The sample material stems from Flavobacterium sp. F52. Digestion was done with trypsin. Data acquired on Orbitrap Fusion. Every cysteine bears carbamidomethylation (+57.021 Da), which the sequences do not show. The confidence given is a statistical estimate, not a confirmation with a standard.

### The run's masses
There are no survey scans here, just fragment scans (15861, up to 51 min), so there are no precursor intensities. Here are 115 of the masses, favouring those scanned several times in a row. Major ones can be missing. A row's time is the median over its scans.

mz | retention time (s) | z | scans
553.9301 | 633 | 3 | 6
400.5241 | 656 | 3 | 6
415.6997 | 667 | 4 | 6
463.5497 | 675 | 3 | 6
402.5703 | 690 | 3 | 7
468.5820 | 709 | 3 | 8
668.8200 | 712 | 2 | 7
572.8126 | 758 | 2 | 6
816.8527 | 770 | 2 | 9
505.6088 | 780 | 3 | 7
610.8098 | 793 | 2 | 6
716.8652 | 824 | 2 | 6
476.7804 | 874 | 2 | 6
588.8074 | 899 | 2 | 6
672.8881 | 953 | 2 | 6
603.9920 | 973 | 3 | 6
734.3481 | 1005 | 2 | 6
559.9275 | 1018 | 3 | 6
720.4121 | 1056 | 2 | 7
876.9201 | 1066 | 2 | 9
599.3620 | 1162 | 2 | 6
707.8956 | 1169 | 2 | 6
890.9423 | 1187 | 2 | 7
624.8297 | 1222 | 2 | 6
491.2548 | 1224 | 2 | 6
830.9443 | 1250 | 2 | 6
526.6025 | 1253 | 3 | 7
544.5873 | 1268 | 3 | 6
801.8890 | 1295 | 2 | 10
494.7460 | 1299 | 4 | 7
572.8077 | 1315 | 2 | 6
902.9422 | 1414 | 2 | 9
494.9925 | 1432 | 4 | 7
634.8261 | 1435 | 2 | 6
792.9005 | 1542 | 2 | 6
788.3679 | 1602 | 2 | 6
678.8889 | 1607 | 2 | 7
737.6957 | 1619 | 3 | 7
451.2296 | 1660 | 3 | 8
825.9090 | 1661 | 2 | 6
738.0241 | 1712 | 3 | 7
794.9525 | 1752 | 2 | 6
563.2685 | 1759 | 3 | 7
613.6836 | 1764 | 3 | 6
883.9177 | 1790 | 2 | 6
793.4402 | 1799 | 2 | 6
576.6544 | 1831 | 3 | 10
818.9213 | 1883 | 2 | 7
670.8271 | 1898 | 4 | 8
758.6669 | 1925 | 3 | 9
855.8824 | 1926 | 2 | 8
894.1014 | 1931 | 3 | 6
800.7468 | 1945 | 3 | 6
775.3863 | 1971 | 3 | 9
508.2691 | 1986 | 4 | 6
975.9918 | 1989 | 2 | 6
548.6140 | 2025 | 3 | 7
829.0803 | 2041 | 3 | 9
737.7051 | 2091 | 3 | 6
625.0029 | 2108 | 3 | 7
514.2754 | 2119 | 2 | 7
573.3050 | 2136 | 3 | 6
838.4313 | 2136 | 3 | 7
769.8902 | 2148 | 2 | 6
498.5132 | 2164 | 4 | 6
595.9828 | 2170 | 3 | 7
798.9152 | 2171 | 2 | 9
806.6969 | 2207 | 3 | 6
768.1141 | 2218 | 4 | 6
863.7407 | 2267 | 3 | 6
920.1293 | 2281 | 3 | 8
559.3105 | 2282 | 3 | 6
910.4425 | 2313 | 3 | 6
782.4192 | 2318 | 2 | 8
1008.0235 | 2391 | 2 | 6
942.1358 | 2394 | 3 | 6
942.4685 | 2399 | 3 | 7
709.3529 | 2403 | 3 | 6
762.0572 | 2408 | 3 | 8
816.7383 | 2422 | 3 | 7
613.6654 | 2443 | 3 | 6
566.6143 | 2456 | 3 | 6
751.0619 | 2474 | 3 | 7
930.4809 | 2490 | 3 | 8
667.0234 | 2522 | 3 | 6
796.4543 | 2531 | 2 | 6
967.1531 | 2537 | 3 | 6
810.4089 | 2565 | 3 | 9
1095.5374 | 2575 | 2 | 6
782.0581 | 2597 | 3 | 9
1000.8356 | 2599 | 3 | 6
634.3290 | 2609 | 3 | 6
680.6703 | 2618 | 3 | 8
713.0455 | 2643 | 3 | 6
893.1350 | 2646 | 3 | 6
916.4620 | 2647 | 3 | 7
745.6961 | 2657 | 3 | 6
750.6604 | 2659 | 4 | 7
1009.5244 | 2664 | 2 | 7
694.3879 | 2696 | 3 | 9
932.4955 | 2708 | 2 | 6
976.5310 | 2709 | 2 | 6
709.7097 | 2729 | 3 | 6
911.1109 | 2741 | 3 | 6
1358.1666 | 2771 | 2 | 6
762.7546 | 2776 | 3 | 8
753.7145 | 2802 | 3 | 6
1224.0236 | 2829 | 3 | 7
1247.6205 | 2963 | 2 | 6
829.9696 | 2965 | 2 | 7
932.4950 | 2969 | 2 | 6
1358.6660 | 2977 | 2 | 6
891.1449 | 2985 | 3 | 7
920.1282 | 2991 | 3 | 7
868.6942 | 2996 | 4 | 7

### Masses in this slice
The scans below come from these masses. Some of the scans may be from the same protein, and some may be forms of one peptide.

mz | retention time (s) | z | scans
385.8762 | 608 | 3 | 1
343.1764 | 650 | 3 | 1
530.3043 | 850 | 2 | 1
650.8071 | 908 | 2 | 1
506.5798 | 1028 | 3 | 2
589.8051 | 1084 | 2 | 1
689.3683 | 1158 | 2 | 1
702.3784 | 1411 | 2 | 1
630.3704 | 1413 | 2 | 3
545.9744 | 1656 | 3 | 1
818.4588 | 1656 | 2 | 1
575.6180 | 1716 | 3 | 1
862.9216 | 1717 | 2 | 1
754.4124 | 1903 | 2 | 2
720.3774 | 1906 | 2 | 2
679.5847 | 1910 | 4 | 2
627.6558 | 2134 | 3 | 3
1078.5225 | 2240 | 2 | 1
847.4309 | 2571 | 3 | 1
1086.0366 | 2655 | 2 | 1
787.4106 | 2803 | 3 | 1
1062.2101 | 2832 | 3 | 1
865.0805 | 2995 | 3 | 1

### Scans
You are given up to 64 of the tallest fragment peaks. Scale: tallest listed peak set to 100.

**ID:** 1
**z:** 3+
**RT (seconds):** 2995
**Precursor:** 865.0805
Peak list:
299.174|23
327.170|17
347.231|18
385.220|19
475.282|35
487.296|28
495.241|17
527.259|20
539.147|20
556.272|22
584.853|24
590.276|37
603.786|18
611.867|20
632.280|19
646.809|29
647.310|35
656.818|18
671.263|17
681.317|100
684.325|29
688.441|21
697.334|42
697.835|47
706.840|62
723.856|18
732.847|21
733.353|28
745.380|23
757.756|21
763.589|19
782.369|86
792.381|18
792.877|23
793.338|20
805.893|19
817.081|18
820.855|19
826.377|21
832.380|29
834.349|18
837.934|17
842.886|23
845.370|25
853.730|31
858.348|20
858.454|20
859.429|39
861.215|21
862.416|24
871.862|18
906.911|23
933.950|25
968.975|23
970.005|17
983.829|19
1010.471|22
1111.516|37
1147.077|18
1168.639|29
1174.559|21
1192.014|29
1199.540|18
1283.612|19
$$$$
Candidate: LTGGSFTVDMTSLTATDLTGEYQGK
Chance of being right: 90%
Peaks accounted for: y6 = 681.317 | y7 = 782.369 | y10 = 1111.516 | y14-H2O^2+ = 733.353 | b8-H2O = 745.380 | y15^2+ = 792.877 | y17-H2O^2+ = 906.911 | y10^2+ = 556.272 | y9 = 1010.471 | y12 = 1283.612

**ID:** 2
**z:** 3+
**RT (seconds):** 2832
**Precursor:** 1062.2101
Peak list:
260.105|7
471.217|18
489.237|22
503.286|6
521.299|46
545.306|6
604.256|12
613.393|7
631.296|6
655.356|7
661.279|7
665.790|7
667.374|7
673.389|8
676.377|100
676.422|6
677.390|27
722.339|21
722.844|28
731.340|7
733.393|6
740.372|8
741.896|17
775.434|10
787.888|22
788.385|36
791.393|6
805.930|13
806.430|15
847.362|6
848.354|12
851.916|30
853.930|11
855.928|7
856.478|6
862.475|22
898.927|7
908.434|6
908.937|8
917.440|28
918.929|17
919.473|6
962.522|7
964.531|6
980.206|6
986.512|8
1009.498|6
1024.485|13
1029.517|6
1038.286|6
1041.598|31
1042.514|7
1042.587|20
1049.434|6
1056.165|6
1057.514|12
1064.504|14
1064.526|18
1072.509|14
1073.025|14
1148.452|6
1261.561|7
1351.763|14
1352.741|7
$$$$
Candidate: unidentified

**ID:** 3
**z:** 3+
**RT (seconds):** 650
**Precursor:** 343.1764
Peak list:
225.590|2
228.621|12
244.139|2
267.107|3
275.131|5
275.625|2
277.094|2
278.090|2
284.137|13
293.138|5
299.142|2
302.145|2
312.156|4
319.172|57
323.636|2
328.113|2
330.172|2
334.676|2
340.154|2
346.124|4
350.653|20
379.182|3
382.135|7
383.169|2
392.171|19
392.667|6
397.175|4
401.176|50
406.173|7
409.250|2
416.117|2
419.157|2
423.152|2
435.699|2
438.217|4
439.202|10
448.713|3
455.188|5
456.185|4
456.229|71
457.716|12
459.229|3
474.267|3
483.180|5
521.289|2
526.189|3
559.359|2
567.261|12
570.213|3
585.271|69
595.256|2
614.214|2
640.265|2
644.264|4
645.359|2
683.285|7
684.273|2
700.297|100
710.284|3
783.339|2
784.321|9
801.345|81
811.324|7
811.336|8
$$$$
Candidate: IITDEHSGR
Chance of being right: 99%
Source protein: Zn-ribbon protein (NU08_4224, A0A444VSX8, Flavobacterium anhuiense)
Peaks accounted for: y6 = 700.297 | y7 = 801.345 | y4 = 456.229 | y5 = 585.271 | y3 = 319.172 | y7^2+ = 401.176 | y6^2+ = 350.653 | y7-H2O^2+ = 392.171 | y5-H2O^2+ = 284.137 | y8^2+ = 457.716 | y4^2+ = 228.621 | y5-H2O = 567.261 | y4-NH3 = 439.202 | y7-NH3 = 784.321 | int(DEH) = 382.135 | y7-NH3^2+ = 392.667 | int(TDEH) = 483.180 | y5^2+ = 293.138 | int(TDE) = 346.124 | y4-H2O = 438.217 | int(EH) = 267.107 | y8-H2O^2+ = 448.713 | int(TDE-H2O) = 328.113 | y7-H2O = 783.339 | y3-NH3 = 302.145

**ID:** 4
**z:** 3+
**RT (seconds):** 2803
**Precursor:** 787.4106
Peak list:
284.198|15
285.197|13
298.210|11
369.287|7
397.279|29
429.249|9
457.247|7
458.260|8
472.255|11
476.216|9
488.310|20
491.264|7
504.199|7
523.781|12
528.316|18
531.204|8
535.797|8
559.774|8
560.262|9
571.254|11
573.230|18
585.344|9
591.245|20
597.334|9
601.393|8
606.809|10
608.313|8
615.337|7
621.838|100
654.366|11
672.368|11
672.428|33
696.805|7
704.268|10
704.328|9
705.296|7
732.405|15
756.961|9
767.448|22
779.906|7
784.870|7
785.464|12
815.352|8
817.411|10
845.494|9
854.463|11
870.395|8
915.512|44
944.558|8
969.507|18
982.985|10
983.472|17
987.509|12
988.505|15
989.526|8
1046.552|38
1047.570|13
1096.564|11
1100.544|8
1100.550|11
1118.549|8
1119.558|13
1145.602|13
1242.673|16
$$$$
Candidate: VAIIMGSISDMPVMQDAIDILK
Chance of being right: 99%
Source protein: N5-carboxyaminoimidazole ribonucleotide mutase (purE, A0A444VWL5, Flavobacterium anhuiense)
Peaks accounted for: y11^2+ = 621.838 | y8 = 915.512 | y9 = 1046.552 | y6 = 672.428 | b4 = 397.279 | b8-H2O = 767.448 | y4 = 488.310 | b5 = 528.316 | b10-H2O = 969.507 | y11 = 1242.673 | b3 = 284.198 | y10 = 1145.602 | b8 = 785.464 | y9^2+ = 523.781 | b10 = 987.509 | b7 = 672.368 | int(PVMQD) = 571.254 | b7-H2O = 654.366 | b11-H2O = 1100.550 | int(AII) = 298.210 | b6 = 585.344 | int(AIIM) = 429.249 | y5 = 601.393 | b11 = 1118.549 | y8^2+ = 458.260 | a4 = 369.287

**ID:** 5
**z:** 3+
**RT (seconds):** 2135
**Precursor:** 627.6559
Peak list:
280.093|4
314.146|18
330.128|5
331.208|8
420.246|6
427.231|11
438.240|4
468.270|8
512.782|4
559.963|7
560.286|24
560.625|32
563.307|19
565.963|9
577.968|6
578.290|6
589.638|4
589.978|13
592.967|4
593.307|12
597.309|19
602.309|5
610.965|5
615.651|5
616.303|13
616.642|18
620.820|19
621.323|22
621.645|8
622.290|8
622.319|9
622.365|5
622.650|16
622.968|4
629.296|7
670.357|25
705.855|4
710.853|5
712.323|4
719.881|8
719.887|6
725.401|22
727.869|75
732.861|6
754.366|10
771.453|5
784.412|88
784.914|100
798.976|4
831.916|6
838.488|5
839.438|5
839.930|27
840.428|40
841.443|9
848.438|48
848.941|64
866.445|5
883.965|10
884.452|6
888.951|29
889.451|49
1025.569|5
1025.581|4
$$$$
Candidate: NAQLDVDTWIKEHGVR
Chance of being right: 99%
Source protein: MazG nucleotide pyrophosphohydrolase (NU08_1518, A0A444VZZ0, Flavobacterium anhuiense)
Peaks accounted for: y13^2+ M+1 = 784.914 | y13^2+ = 784.412 | y12^2+ = 727.869 | y14^2+ M+1 = 848.941 | y14^2+ = 848.438 | y14-NH3^2+ M+1 = 840.428 | y14-NH3^2+ = 839.930 | y11^2+ = 670.357 | y10^2+ M+1 = 621.323 | y6 = 725.401 | y5 = 597.309 | y9^2+ = 563.307 | y10^2+ = 620.820 | b3 = 314.146 | b4 = 427.231 | y15^2+ = 883.965 | y14^3+ = 565.963 | y3 = 331.208 | y4 = 468.270 | parent-H2O^3+ = 621.645 | y14-H2O^2+ = 839.438 | int(DVD) = 330.128 | y7 = 838.488 | y8^2+ = 512.782 | y15^3+ = 589.638

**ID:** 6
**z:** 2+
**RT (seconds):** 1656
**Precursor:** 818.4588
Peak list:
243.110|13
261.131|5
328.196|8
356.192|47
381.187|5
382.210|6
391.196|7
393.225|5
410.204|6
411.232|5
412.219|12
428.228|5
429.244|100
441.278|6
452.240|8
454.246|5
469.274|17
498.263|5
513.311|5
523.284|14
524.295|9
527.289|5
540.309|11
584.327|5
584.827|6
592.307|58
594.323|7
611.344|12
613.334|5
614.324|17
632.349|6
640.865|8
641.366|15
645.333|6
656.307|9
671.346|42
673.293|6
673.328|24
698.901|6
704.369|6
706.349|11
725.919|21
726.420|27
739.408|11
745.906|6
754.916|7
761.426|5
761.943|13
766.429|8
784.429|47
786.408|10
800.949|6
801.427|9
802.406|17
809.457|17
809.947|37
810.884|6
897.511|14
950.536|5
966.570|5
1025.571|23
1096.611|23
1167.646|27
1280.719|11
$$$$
Candidate: NAGILAAQIIGSHDKK
Chance of being right: 99%
Source protein: N5-carboxyaminoimidazole ribonucleotide mutase (purE, A0A444VWL5, Flavobacterium anhuiense)
Peaks accounted for: y7 = 784.429 | b4 = 356.192 | y6 = 671.346 | parent-NH3^2+ = 809.947 | y14^2+ M+1 = 726.420 | y11 = 1167.646 | y9 = 1025.571 | y10 = 1096.611 | y14^2+ = 725.919 | y5 = 614.324 | parent-H2O^2+ = 809.457 | b5 = 469.274 | y8 = 897.511 | b6-NH3 = 523.284 | b3 = 243.110 | b7 = 611.344 | b6 = 540.309 | y12 = 1280.719 | b8 = 739.408 | a4 = 328.196 | y7-H2O = 766.429 | y12^2+ = 640.865 | b7-NH3 = 594.323 | a5 = 441.278 | y11^2+ M+1 = 584.827 | y12-NH3^2+ = 632.349 | int(HDK) = 381.187 | y4 = 527.289 | y11^2+ = 584.327

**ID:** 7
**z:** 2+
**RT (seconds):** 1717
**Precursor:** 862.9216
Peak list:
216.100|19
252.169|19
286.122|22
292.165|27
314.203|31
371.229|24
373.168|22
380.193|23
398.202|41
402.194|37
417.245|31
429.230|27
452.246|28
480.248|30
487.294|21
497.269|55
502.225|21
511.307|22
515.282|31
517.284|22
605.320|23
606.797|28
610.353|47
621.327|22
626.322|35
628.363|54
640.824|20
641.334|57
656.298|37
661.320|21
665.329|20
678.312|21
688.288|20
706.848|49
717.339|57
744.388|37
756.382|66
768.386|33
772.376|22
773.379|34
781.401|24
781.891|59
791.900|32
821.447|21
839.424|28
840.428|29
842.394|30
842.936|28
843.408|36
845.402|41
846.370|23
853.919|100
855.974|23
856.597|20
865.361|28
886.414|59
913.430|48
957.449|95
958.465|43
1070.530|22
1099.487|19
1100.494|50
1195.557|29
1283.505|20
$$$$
Candidate: YKSEFLANMSHELR
Chance of being right: 99%
Source protein: histidine kinase (barA_2, A0AAC9D404, Flavobacterium anhuiense)
Peaks accounted for: parent-H2O^2+ = 853.919 | y8 = 957.449 | y7 = 886.414 | y5 = 641.334 | y12^2+ = 717.339 | b6 = 768.386 | y3 = 417.245 | b7 M+1 = 840.428 | b7 = 839.424 | b2 = 292.165 | y13^2+ = 781.401 | int(HEL) = 380.193 | y9 = 1070.530 | y6 = 772.376

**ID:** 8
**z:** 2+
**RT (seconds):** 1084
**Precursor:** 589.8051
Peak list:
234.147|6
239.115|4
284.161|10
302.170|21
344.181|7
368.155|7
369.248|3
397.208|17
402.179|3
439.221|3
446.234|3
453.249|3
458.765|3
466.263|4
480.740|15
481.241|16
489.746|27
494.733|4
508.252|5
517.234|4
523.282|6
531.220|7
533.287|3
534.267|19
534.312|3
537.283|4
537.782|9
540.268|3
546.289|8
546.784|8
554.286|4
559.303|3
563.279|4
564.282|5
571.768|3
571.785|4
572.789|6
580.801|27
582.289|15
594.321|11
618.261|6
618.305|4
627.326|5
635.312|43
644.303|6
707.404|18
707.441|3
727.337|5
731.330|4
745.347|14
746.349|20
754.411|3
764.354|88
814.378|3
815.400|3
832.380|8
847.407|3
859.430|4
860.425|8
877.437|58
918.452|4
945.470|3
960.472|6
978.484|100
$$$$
Candidate: SLTLETHYSK
Chance of being right: 99%
Source protein: Superoxide dismutase (sodA_1, A0AAC9CY96, Flavobacterium anhuiense)
Peaks accounted for: y8 = 978.484 | y6 = 764.354 | y7 = 877.437 | y5 = 635.312 | parent-H2O^2+ = 580.801 | y8^2+ = 489.746 | b3 = 302.170 | y6-H2O = 746.349 | y4 = 534.267 | y3 = 397.208 | int(LETH) = 481.241 | y8-H2O^2+ = 480.740 | b3-H2O = 284.161 | y9^2+ = 546.289 | int(ETH) = 368.155 | int(ETHY) = 531.220 | int(TLE) = 344.181 | y8-H2O = 960.472 | y2 = 234.147 | y4-NH3 = 517.234 | y9-H2O^2+ = 537.283 | y7-H2O = 859.430 | int(TH) = 239.115 | y7^2+ = 439.221 | b8 = 945.470

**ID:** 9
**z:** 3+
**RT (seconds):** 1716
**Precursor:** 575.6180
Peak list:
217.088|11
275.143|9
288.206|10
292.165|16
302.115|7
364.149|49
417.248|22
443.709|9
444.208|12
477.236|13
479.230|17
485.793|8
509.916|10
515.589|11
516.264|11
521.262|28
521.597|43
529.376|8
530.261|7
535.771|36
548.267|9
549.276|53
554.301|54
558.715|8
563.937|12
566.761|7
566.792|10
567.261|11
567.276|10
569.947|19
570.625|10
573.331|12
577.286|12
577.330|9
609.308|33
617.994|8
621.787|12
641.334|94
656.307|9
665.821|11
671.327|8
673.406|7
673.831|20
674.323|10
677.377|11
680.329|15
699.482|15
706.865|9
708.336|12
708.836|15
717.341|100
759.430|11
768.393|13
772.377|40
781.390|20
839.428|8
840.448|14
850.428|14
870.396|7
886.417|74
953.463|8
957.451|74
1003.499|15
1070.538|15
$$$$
The same neutral mass as scan 7, in a different charge state and at about the same time. Recurring here: scan 7's y3, y5, y6, y7, y8, y9, y12^2+ and y13^2+.
Candidate: YKSEFLANMSHELR
Chance of being right: 99%
Source protein: histidine kinase (barA_2, A0AAC9D404, Flavobacterium anhuiense)
Peaks accounted for: y12^2+ = 717.341 | y5 = 641.334 | y7 = 886.417 | y8 = 957.451 | y4 = 554.301 | int(SEF) = 364.149 | y13^3+ M+1 = 521.597 | y6 = 772.377 | y9^2+ = 535.771 | y10^2+ = 609.308 | y13^3+ = 521.262 | y3 = 417.248 | y13^2+ = 781.390 | y11^2+ = 673.831 | parent-NH3^3+ = 569.947 | y8^2+ = 479.230 | b2 = 292.165 | y12-NH3^2+ = 708.836 | y9 = 1070.538 | b6 = 768.393 | b8^2+ = 477.236 | y12-H2O^2+ = 708.336 | y2 = 288.206 | y7^2+ = 443.709 | b2-NH3 = 275.143 | b8 = 953.463 | b7 = 839.428

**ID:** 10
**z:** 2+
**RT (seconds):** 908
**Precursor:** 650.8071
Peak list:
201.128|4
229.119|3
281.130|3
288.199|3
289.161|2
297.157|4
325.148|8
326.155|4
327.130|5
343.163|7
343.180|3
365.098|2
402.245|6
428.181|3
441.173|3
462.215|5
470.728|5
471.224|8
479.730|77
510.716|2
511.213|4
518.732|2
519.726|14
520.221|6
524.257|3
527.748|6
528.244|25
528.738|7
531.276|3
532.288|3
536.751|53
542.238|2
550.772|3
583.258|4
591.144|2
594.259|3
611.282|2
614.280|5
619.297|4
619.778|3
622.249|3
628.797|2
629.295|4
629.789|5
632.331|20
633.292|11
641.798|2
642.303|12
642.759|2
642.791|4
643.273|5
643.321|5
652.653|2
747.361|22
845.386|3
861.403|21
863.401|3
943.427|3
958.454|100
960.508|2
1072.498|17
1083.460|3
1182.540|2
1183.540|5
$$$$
Candidate: EVNPNDTENIR
Chance of being right: 99%
Source protein: Acyltransferase (BB050_00240, A0A1G5E690, Flavobacterium anhuiense)
Peaks accounted for: y8 = 958.454 | y8^2+ = 479.730 | y9^2+ = 536.751 | y9-NH3^2+ = 528.244 | y6 = 747.361 | y7 = 861.403 | y5 = 632.331 | y9 = 1072.498 | parent-NH3^2+ = 642.303 | y8-NH3^2+ = 471.224 | b3-H2O = 325.148 | b3 = 343.163 | y9-H2O^2+ = 527.748 | y3 = 402.245 | y8-H2O^2+ = 470.728 | int(PND) = 327.130 | b2 = 229.119 | y2 = 288.199 | int(NPND) = 441.173 | parent-H2O^2+ = 641.798

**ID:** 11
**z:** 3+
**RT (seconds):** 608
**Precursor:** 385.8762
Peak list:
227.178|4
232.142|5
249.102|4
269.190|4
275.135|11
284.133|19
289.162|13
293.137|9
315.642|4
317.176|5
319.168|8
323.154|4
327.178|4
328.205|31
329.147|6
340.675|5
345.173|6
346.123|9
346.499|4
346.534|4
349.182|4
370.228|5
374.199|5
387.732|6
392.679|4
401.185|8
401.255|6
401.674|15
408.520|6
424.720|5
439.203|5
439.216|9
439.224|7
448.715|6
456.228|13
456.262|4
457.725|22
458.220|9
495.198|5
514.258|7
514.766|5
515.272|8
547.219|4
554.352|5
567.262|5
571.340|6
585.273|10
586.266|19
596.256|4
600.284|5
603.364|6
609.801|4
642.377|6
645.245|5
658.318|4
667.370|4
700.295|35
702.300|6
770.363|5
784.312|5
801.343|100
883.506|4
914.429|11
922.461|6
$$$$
Compared with scan 3, this peptide measures about 128.10 Da heavier. Recurring here: scan 3's y3, y4, y5, y5^2+, y6, y7, y7^2+ and y8^2+.
Candidate: KIITDEHSGR
Chance of being right: 99%
Source protein: Zn-ribbon protein (NU08_4224, A0A444VSX8, Flavobacterium anhuiense)
Peaks accounted for: y7 = 801.343 | y6 = 700.295 | y8^2+ = 457.725 | y5-H2O^2+ = 284.133 | y4 = 456.228 | y8 = 914.429 | y5 = 585.273 | int(TDE) = 346.123 | y5^2+ = 293.137 | y3 = 319.168 | y7^2+ = 401.185 | y9^2+ = 514.258 | b5 = 571.340 | y8-H2O^2+ = 448.715 | y7-NH3 = 784.312 | y4-NH3 = 439.203 | y2 = 232.142 | y5-H2O = 567.262

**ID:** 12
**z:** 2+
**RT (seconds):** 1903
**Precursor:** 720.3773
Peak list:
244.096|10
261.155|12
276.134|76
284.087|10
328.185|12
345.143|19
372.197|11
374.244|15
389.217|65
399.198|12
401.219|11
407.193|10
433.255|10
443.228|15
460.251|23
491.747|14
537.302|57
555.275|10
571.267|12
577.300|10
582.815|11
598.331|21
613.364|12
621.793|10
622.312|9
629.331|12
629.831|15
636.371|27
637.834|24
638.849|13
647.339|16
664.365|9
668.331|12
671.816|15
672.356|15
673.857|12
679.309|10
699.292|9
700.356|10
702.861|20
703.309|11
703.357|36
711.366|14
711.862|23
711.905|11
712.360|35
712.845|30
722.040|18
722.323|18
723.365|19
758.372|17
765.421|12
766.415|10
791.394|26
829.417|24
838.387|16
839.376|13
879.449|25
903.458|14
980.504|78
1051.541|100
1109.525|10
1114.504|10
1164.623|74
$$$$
Candidate: FQLATNEVYINK
Chance of being right: 99%
Source protein: Single-stranded DNA-binding protein (ssb_1, A0AAC9GHF3, Flavobacterium anhuiense)
Peaks accounted for: y9 = 1051.541 | y8 = 980.504 | b2 = 276.134 | y10 = 1164.623 | b3 = 389.217 | y4 = 537.302 | parent-NH3^2+ M+1 = 712.360 | y5 = 636.371 | y7 = 879.449 | y11-H2O^2+ = 637.834 | b4 = 460.251 | parent-NH3^2+ = 711.862 | int(TNE) = 345.143 | y3 = 374.244 | b4-NH3 = 443.228 | parent-H2O^2+ = 711.366 | b8 = 903.458 | y6 = 765.421 | y2 = 261.155 | y10^2+ = 582.815

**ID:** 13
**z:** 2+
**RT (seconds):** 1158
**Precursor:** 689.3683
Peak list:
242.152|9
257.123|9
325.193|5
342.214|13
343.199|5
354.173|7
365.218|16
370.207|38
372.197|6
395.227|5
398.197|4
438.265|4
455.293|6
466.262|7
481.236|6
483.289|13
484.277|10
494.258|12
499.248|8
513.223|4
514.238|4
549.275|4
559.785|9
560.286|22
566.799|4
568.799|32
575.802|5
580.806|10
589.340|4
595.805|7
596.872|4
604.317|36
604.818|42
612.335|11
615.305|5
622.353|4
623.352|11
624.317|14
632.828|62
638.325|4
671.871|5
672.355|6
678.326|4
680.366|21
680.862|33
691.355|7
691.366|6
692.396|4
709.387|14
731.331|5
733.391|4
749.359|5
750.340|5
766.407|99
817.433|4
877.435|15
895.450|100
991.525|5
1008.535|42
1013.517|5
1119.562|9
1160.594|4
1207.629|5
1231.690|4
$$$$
Candidate: LGAQLEGSKEFAK
Chance of being right: 90%
Other candidates: IGAQLEGSKEFAK, probability 5%
Source protein: Phosphoribosylamine--glycine ligase (purD, A0A444W1U9, Flavobacterium anhuiense)
Peaks accounted for under the best match: y8 = 895.450 | y7 = 766.407 | y12^2+ = 632.828 | y11^2+ M+1 = 604.818 | y9 = 1008.535 | b4 = 370.207 | y11^2+ = 604.317 | parent-NH3^2+ = 680.862 | y10^2+ = 568.799 | y10-NH3^2+ = 560.286 | parent-H2O^2+ = 680.366 | y3 = 365.218 | y8-H2O = 877.435 | y12-NH3^2+ = 624.317 | y6 = 709.387 | a4 = 342.214 | b5 = 483.289 | y4 = 494.258 | b6 = 612.335 | b11^2+ = 580.806 | y10-NH3 = 1119.562 | b3 = 242.152 | int(GAQ) = 257.123 | b5-NH3 = 466.262 | y11-NH3^2+ = 595.805 | a5 = 455.293 | b10 = 1013.517 | y11 = 1207.629 | y5 = 622.353 | b11 = 1160.594

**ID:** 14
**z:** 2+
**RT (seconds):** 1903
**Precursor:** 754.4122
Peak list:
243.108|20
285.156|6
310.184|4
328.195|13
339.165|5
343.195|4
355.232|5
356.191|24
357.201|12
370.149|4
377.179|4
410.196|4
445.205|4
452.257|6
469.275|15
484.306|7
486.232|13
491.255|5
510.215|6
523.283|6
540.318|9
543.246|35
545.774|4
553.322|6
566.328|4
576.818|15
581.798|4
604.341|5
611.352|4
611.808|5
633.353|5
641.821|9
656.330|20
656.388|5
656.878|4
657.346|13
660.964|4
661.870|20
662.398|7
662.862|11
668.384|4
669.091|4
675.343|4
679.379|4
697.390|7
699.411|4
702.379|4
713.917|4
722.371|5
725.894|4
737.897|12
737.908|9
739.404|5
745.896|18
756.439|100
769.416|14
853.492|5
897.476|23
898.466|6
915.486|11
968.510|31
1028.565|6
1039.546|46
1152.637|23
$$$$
Relative to scan 6, the neutral mass is about 128.09 Da lighter. The peaks in common include that scan's b3, b4, b5, b6, b7 and b8. Moved by the same mass: scan 6's y5 to 486.232 (y4 here), y6 to 543.246 (y5 here), y7 to 656.330 (y6 here), y8 to 769.416 (y7 here), y9 to 897.476 (y8 here).
Candidate: NAGILAAQIIGSHDK
Chance of being right: 99%
Source protein: N5-carboxyaminoimidazole ribonucleotide mutase (purE, A0A444VWL5, Flavobacterium anhuiense)
Peaks accounted for: y10 = 1039.546 | y5 = 543.246 | y9 = 968.510 | b4 = 356.191 | y11 = 1152.637 | y8 = 897.476 | y13^2+ = 661.870 | y6 = 656.330 | b3 = 243.108 | parent-NH3^2+ = 745.896 | b5 = 469.275 | y11^2+ = 576.818 | y7 = 769.416 | a4 = 328.195 | y4 = 486.232 | b6 = 540.318 | y14^2+ = 697.390 | b6-NH3 = 523.283 | int(QII) = 355.232 | y12^2+ = 633.353 | b8 = 739.404 | b4-NH3 = 339.165 | b8-NH3 = 722.371 | b7 = 611.352

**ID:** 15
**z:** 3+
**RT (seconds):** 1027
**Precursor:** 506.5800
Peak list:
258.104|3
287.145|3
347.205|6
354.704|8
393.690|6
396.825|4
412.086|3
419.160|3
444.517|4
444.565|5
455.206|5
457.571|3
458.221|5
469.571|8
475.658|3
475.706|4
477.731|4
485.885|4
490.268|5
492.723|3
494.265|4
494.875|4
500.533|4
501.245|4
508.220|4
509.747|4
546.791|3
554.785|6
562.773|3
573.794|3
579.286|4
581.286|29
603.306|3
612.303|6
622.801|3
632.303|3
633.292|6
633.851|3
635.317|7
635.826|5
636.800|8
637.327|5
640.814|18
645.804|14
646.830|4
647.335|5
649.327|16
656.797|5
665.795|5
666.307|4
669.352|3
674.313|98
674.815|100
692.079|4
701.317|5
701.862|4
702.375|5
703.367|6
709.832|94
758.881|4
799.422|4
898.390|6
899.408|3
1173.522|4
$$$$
Candidate: VAADFVEERPNDR
Chance of being right: 99%
Source protein: Ca-activated chloride channel family protein (BB050_01843, A0AAC9CZV9, Flavobacterium anhuiense)
Peaks accounted for: y11^2+ M+1 = 674.815 | y11^2+ = 674.313 | y12^2+ = 709.832 | y9^2+ = 581.286 | y7-NH3 = 898.390 | y6^2+ = 393.690 | y12-NH3^2+ = 701.317 | y7^2+ = 458.221 | y11-NH3^2+ = 665.795 | y4 = 501.245 | b6 = 603.306

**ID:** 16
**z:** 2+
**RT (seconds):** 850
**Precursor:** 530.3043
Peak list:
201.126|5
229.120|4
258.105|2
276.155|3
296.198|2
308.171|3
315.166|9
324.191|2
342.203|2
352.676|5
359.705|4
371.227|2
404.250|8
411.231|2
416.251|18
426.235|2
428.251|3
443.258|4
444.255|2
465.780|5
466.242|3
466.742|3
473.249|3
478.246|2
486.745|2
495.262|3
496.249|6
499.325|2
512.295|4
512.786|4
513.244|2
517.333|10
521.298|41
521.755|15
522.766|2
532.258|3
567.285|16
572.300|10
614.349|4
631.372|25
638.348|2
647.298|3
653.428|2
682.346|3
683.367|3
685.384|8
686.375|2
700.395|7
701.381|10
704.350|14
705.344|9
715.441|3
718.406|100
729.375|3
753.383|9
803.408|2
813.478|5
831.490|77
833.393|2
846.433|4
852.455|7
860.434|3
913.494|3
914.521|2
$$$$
Candidate: EVISNLKEK
Chance of being right: 99%
Source protein: Zn-ribbon protein (NU08_4224, A0A444VSX8, Flavobacterium anhuiense)
Peaks accounted for: y6 = 718.406 | y7 = 831.490 | parent-H2O^2+ = 521.298 | y5 = 631.372 | y7^2+ = 416.251 | y6-NH3 = 701.381 | y4 = 517.333 | int(ISN) = 315.166 | y3 = 404.250 | y6-H2O = 700.395 | y8^2+ = 465.780 | a2 = 201.126 | y7-H2O = 813.478 | b2 = 229.120 | y6^2+ = 359.705 | int(SNLK) = 443.258 | y5-NH3 = 614.349 | b8 = 913.494 | int(ISNL) = 428.251 | y2 = 276.155 | b3 = 342.203 | b4-H2O = 411.231 | int(LKE) = 371.227 | b6-H2O = 638.348 | y4-H2O = 499.325 | b3-H2O = 324.191
Probable second peptide in the scan: AHVAYISSGR (2+, m/z 530.78): b3 = 308.171 | y6 = 682.346 | y7 = 753.383 | y8 = 852.455

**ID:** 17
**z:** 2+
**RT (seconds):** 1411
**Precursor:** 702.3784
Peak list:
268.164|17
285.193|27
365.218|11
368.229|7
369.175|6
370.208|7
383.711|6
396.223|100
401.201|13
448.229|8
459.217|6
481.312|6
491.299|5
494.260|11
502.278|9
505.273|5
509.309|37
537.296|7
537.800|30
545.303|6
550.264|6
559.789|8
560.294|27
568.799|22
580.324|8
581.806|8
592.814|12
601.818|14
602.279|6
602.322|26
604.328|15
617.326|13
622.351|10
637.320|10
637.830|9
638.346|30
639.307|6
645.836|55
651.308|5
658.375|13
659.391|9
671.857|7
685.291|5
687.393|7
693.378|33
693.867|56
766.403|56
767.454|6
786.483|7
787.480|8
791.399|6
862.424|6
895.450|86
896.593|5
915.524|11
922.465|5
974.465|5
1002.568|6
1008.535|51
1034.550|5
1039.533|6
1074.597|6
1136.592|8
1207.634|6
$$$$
Candidate: [+26.0157]-IGAQLEGSKEFAK
Chance of being right: 15%
Other candidates: [+26.0157]-LGAQLEGSKEFAK, probability 15%
Source protein: Phosphoribosylamine--glycine ligase (purD, A0A444W1U9, Flavobacterium anhuiense), if the peptide is right
Peaks accounted for under the best match: b4 = 396.223 | y8 = 895.450 | y7 = 766.403 | parent-NH3^2+ = 693.867 | y9 = 1008.535 | b5 = 509.309 | parent-H2O^2+ = 693.378 | b6 = 638.346 | y10-NH3^2+ = 560.294 | y10^2+ = 568.799 | b3 = 268.164 | y11^2+ = 604.328 | y3 = 365.218 | y4 = 494.260 | y5 = 622.351 | y8^2+ = 448.229 | y10 = 1136.592 | y10-H2O^2+ = 559.789 | int(GAQL) = 370.208 | a4 = 368.229 | b10 = 1039.533 | y11 = 1207.634 | y7^2+ = 383.711 | a5 = 481.312 | b5-H2O = 491.299

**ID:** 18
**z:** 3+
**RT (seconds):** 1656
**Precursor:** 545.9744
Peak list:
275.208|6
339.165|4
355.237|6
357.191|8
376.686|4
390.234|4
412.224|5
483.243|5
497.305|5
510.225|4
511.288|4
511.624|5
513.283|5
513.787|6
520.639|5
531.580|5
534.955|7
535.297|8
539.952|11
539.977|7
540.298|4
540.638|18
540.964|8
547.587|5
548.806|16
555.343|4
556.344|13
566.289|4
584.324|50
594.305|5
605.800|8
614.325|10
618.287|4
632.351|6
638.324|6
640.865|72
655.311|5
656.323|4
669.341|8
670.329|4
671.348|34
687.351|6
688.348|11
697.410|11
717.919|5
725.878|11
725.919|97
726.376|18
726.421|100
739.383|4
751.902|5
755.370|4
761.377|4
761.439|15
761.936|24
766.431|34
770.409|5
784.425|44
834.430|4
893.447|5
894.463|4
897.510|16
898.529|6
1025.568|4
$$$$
Same neutral mass as scan 6, at another charge and at about the same time. Shared peaks include scan 6's y5, y6, y7, y8, y9, y11^2+, y12^2+ and y14^2+.
Candidate: NAGILAAQIIGSHDKK
Chance of being right: 99%
Source protein: N5-carboxyaminoimidazole ribonucleotide mutase (purE, A0A444VWL5, Flavobacterium anhuiense)
Peaks accounted for: y14^2+ M+1 = 726.421 | y14^2+ = 725.919 | y12^2+ = 640.865 | y11^2+ = 584.324 | y7 = 784.425 | y6 = 671.348 | y15^2+ M+1 = 761.936 | y8 = 897.510 | y10^2+ = 548.806 | y15^2+ = 761.439 | y13^2+ = 697.410 | y5 = 614.325 | parent-H2O^3+ = 539.977 | y12-NH3^2+ = 632.351 | y2 = 275.208 | y9^2+ M+1 = 513.787 | y9^2+ = 513.283 | parent-NH3^3+ = 540.298 | b4-NH3 = 339.165 | y3 = 390.234 | y9 = 1025.568

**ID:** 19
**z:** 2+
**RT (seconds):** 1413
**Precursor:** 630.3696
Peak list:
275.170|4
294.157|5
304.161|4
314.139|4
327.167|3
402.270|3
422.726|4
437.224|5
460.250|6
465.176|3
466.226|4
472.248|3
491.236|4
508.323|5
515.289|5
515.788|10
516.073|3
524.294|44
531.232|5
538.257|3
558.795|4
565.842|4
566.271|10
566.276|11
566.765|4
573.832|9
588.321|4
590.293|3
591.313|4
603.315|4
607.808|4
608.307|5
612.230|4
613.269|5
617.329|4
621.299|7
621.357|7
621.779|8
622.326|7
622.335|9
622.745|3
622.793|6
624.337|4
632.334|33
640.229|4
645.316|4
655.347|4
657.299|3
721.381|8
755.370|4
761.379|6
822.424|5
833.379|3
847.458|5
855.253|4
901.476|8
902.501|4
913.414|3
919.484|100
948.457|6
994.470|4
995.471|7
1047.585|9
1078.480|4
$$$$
Candidate: IVKPTIEGFQK
Chance of being right: 99%
Source protein: Phosphoribosylamine--glycine ligase (purD, A0A444W1U9, Flavobacterium anhuiense)
Peaks accounted for: y8 = 919.484 | y9^2+ = 524.294 | y9-NH3^2+ = 515.788 | y9 = 1047.585 | y10^2+ = 573.832 | y8-H2O = 901.476 | y6 = 721.381 | parent-H2O^2+ = 621.357 | y8^2+ = 460.250 | y7 = 822.424 | y5 = 608.307 | y9-H2O^2+ = 515.289 | y2 = 275.170 | y5-H2O = 590.293

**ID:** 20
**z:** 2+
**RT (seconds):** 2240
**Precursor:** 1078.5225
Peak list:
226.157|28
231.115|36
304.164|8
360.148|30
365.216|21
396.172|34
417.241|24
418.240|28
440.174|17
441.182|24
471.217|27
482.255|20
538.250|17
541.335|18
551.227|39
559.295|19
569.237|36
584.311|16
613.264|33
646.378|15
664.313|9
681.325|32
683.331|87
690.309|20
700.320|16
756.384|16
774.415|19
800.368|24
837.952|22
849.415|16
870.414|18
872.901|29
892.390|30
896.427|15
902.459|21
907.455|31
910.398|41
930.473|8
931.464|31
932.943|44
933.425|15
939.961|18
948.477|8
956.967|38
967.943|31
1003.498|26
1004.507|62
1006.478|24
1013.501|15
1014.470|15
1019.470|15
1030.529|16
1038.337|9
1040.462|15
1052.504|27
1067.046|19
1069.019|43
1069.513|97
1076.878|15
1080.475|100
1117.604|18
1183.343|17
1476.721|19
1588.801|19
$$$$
Candidate: unidentified

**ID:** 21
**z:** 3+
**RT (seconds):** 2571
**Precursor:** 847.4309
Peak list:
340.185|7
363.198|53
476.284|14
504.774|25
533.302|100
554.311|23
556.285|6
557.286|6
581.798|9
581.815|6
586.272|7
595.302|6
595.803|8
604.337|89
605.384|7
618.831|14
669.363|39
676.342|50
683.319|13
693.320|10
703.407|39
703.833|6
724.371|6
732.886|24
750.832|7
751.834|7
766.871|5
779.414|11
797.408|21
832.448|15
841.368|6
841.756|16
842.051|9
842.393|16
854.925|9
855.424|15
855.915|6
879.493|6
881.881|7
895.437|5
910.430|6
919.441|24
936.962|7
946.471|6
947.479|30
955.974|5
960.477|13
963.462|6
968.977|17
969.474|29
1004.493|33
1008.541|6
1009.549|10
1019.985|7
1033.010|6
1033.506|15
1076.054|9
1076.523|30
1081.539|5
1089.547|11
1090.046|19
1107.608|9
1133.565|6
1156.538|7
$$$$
Candidate: NVRGELPLEVEDLEDEVAGLSTR
Chance of being right: 99%
Source protein: Zn-ribbon protein (NU08_4224, A0A444VSX8, Flavobacterium anhuiense)
Peaks accounted for: y5 = 533.302 | y6 = 604.337 | y3 = 363.198 | b12^2+ = 676.342 | b6 = 669.363 | y7 = 703.407 | b18^2+ = 1004.493 | y10 = 1076.523 | y9 = 947.479 | b17^2+ M+1 = 969.474 | b9^2+ = 504.774 | b13^2+ = 732.886 | b16^2+ = 919.441 | b10^2+ = 554.311 | b14^2+ = 797.408 | b20^2+ M+1 = 1090.046 | b17^2+ = 968.977 | parent-NH3^3+ = 841.756 | b15^2+ M+1 = 855.424 | y8 = 832.448 | b19^2+ M+1 = 1033.506 | y4 = 476.284 | b11^2+ = 618.831 | int(PLEVED) = 683.319 | b20^2+ = 1089.547 | b10 = 1107.608 | b15^2+ = 854.925 | y11^2+ M+1 = 595.803 | int(ELP) = 340.185 | b19^2+ = 1033.010 | b13-NH3^2+ = 724.371 | b9 = 1008.541 | b16-H2O^2+ = 910.430 | y11^2+ = 595.302 | b5 = 556.285 | b8 = 879.493 | y14^2+ = 766.871

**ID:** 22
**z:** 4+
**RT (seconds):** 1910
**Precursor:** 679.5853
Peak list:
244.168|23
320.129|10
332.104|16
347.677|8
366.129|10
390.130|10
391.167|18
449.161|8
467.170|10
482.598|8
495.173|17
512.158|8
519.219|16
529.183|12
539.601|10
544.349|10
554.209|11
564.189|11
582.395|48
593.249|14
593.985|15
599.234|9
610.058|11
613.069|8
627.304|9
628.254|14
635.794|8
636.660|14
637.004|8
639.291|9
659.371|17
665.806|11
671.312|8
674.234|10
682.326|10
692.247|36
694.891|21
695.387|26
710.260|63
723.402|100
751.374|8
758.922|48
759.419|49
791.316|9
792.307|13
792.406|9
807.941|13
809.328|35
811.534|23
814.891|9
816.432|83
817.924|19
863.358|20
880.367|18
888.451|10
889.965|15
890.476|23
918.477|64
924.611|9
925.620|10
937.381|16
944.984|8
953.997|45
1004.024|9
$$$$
Candidate: SEDYSQVAGFDAGADDYITKPIKPK
Chance of being right: 99%
Source protein: Phosphate regulon transcriptional regulatory protein PhoB (phoP_1, A0A1G5K5G7, Flavobacterium anhuiense)
Peaks accounted for: y13^2+ = 723.402 | y15^2+ = 816.432 | y17^2+ = 918.477 | b6 = 710.260 | y14^2+ M+1 = 759.419 | y5 = 582.395 | y14^2+ = 758.922 | y18^2+ = 953.997 | b6-H2O = 692.247 | b7 = 809.328 | y12^2+ M+1 = 695.387 | y2 = 244.168 | y7 = 811.534 | y12^2+ = 694.891 | b8 = 880.367 | y11^2+ = 659.371 | b4 = 495.173 | b3 = 332.104 | b9 = 937.381 | y16^2+ = 889.965 | b7-NH3 = 792.307 | b5-H2O = 564.189 | int(DYS) = 366.129 | y9^2+ = 544.349 | y8 M+1 = 925.620 | y8 = 924.611 | b7-H2O = 791.316 | y18-H2O^2+ = 944.984 | y13^3+ = 482.598

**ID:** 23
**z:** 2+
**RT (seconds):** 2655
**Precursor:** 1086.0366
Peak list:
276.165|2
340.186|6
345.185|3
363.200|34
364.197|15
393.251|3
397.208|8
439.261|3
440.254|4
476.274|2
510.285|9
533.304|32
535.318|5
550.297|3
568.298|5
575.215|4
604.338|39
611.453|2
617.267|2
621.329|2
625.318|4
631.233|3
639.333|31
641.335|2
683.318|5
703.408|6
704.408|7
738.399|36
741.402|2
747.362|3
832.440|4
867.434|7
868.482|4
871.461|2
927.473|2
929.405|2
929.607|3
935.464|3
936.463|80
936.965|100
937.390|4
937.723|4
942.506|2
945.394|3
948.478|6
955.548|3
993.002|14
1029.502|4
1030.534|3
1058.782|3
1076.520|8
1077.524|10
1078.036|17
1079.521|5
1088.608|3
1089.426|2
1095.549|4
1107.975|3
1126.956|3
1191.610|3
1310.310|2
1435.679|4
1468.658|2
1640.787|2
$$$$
Compared with scan 21, the neutral mass is about 369.21 Da lighter. The peaks in common include that scan's y3, y4, y5, y6, y7, y8 and y10. Moved by the same mass: that scan's b8 to 510.285 (b5 here), b9 to 639.333 (b6 here), b10 to 738.399 (b7 here).
Candidate: GELPLEVEDLEDEVAGLSTR
Chance of being right: 99%
Source protein: Zn-ribbon protein (NU08_4224, A0A444VSX8, Flavobacterium anhuiense)
Peaks accounted for: y17^2+ M+1 = 936.965 | y17^2+ = 936.463 | y6 = 604.338 | b7 = 738.399 | y3 = 363.200 | y5 = 533.304 | b6 = 639.333 | y18^2+ = 993.002 | parent-NH3^2+ = 1077.524 | b5 = 510.285 | b4 = 397.208 | y10 = 1076.520 | b8 = 867.434 | int(ELP) = 340.186 | y7 = 703.408 | int(PLEVED) = 683.318 | int(PLEVE) = 568.298 | y8 = 832.440 | b10 = 1095.549 | y3-H2O = 345.185 | y17-H2O^2+ = 927.473 | b13 = 1468.658 | y4 = 476.274 | y2 = 276.165 | b6-H2O = 621.329

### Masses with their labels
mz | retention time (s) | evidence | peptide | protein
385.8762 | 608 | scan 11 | KIITDEHSGR | Zn-ribbon protein (A0A444VSX8)
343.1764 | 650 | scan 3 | IITDEHSGR | Zn-ribbon protein (A0A444VSX8)
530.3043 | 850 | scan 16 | EVISNLKEK | Zn-ribbon protein (A0A444VSX8)
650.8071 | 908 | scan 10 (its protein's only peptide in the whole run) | EVNPNDTENIR | Acyltransferase (A0A1G5E690) (rests on one peptide)
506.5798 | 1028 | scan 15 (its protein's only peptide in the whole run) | VAADFVEERPNDR | Ca-activated chloride channel family protein (A0AAC9CZV9) (rests on one peptide)
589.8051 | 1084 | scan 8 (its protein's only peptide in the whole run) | SLTLETHYSK | Superoxide dismutase (A0AAC9CY96) (rests on one peptide)
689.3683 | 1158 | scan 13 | LGAQLEGSKEFAK | purD
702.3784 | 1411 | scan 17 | [+26.0157]-IGAQLEGSKEFAK (only a guess) | purD, if the peptide is right
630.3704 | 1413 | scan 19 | IVKPTIEGFQK | purD
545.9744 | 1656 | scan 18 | NAGILAAQIIGSHDKK | purE
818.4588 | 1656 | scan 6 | NAGILAAQIIGSHDKK | purE
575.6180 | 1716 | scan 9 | YKSEFLANMSHELR | histidine kinase (A0AAC9D404)
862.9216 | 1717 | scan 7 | YKSEFLANMSHELR | histidine kinase (A0AAC9D404)
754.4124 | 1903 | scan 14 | NAGILAAQIIGSHDK | purE
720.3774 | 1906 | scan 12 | FQLATNEVYINK | Single-stranded DNA-binding protein (A0AAC9GHF3)
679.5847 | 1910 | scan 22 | SEDYSQVAGFDAGADDYITKPIKPK | Phosphate regulon transcriptional regulatory protein PhoB (A0A1G5K5G7)
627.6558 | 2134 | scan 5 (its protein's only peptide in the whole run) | NAQLDVDTWIKEHGVR | MazG nucleotide pyrophosphohydrolase (A0A444VZZ0) (rests on one peptide)
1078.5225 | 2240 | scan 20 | not assigned | -
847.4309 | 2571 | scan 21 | NVRGELPLEVEDLEDEVAGLSTR | Zn-ribbon protein (A0A444VSX8)
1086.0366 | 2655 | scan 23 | GELPLEVEDLEDEVAGLSTR | Zn-ribbon protein (A0A444VSX8)
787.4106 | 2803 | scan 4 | VAIIMGSISDMPVMQDAIDILK | purE
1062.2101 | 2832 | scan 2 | not assigned | -
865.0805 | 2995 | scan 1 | LTGGSFTVDMTSLTATDLTGEYQGK | -

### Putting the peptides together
- Scans 3, 11, 16, 21 and 23: 5 peptides of Zn-ribbon protein (NU08_4224, A0A444VSX8, Flavobacterium anhuiense). These scans cover residues 31-53, 131-139 and 228-237 of its 259 residues.
- Scans 4, 6, 14 and 18: 3 peptides of N5-carboxyaminoimidazole ribonucleotide mutase (purE, A0A444VWL5, Flavobacterium anhuiense). These scans cover residues 4-25 and 121-136 of its 161 residues.
- Scans 13 and 19: 2 peptides of Phosphoribosylamine--glycine ligase (purD, A0A444W1U9, Flavobacterium anhuiense). These scans cover residues 99-111 and 255-265 of its 424 residues. Scan 17 may belong here too.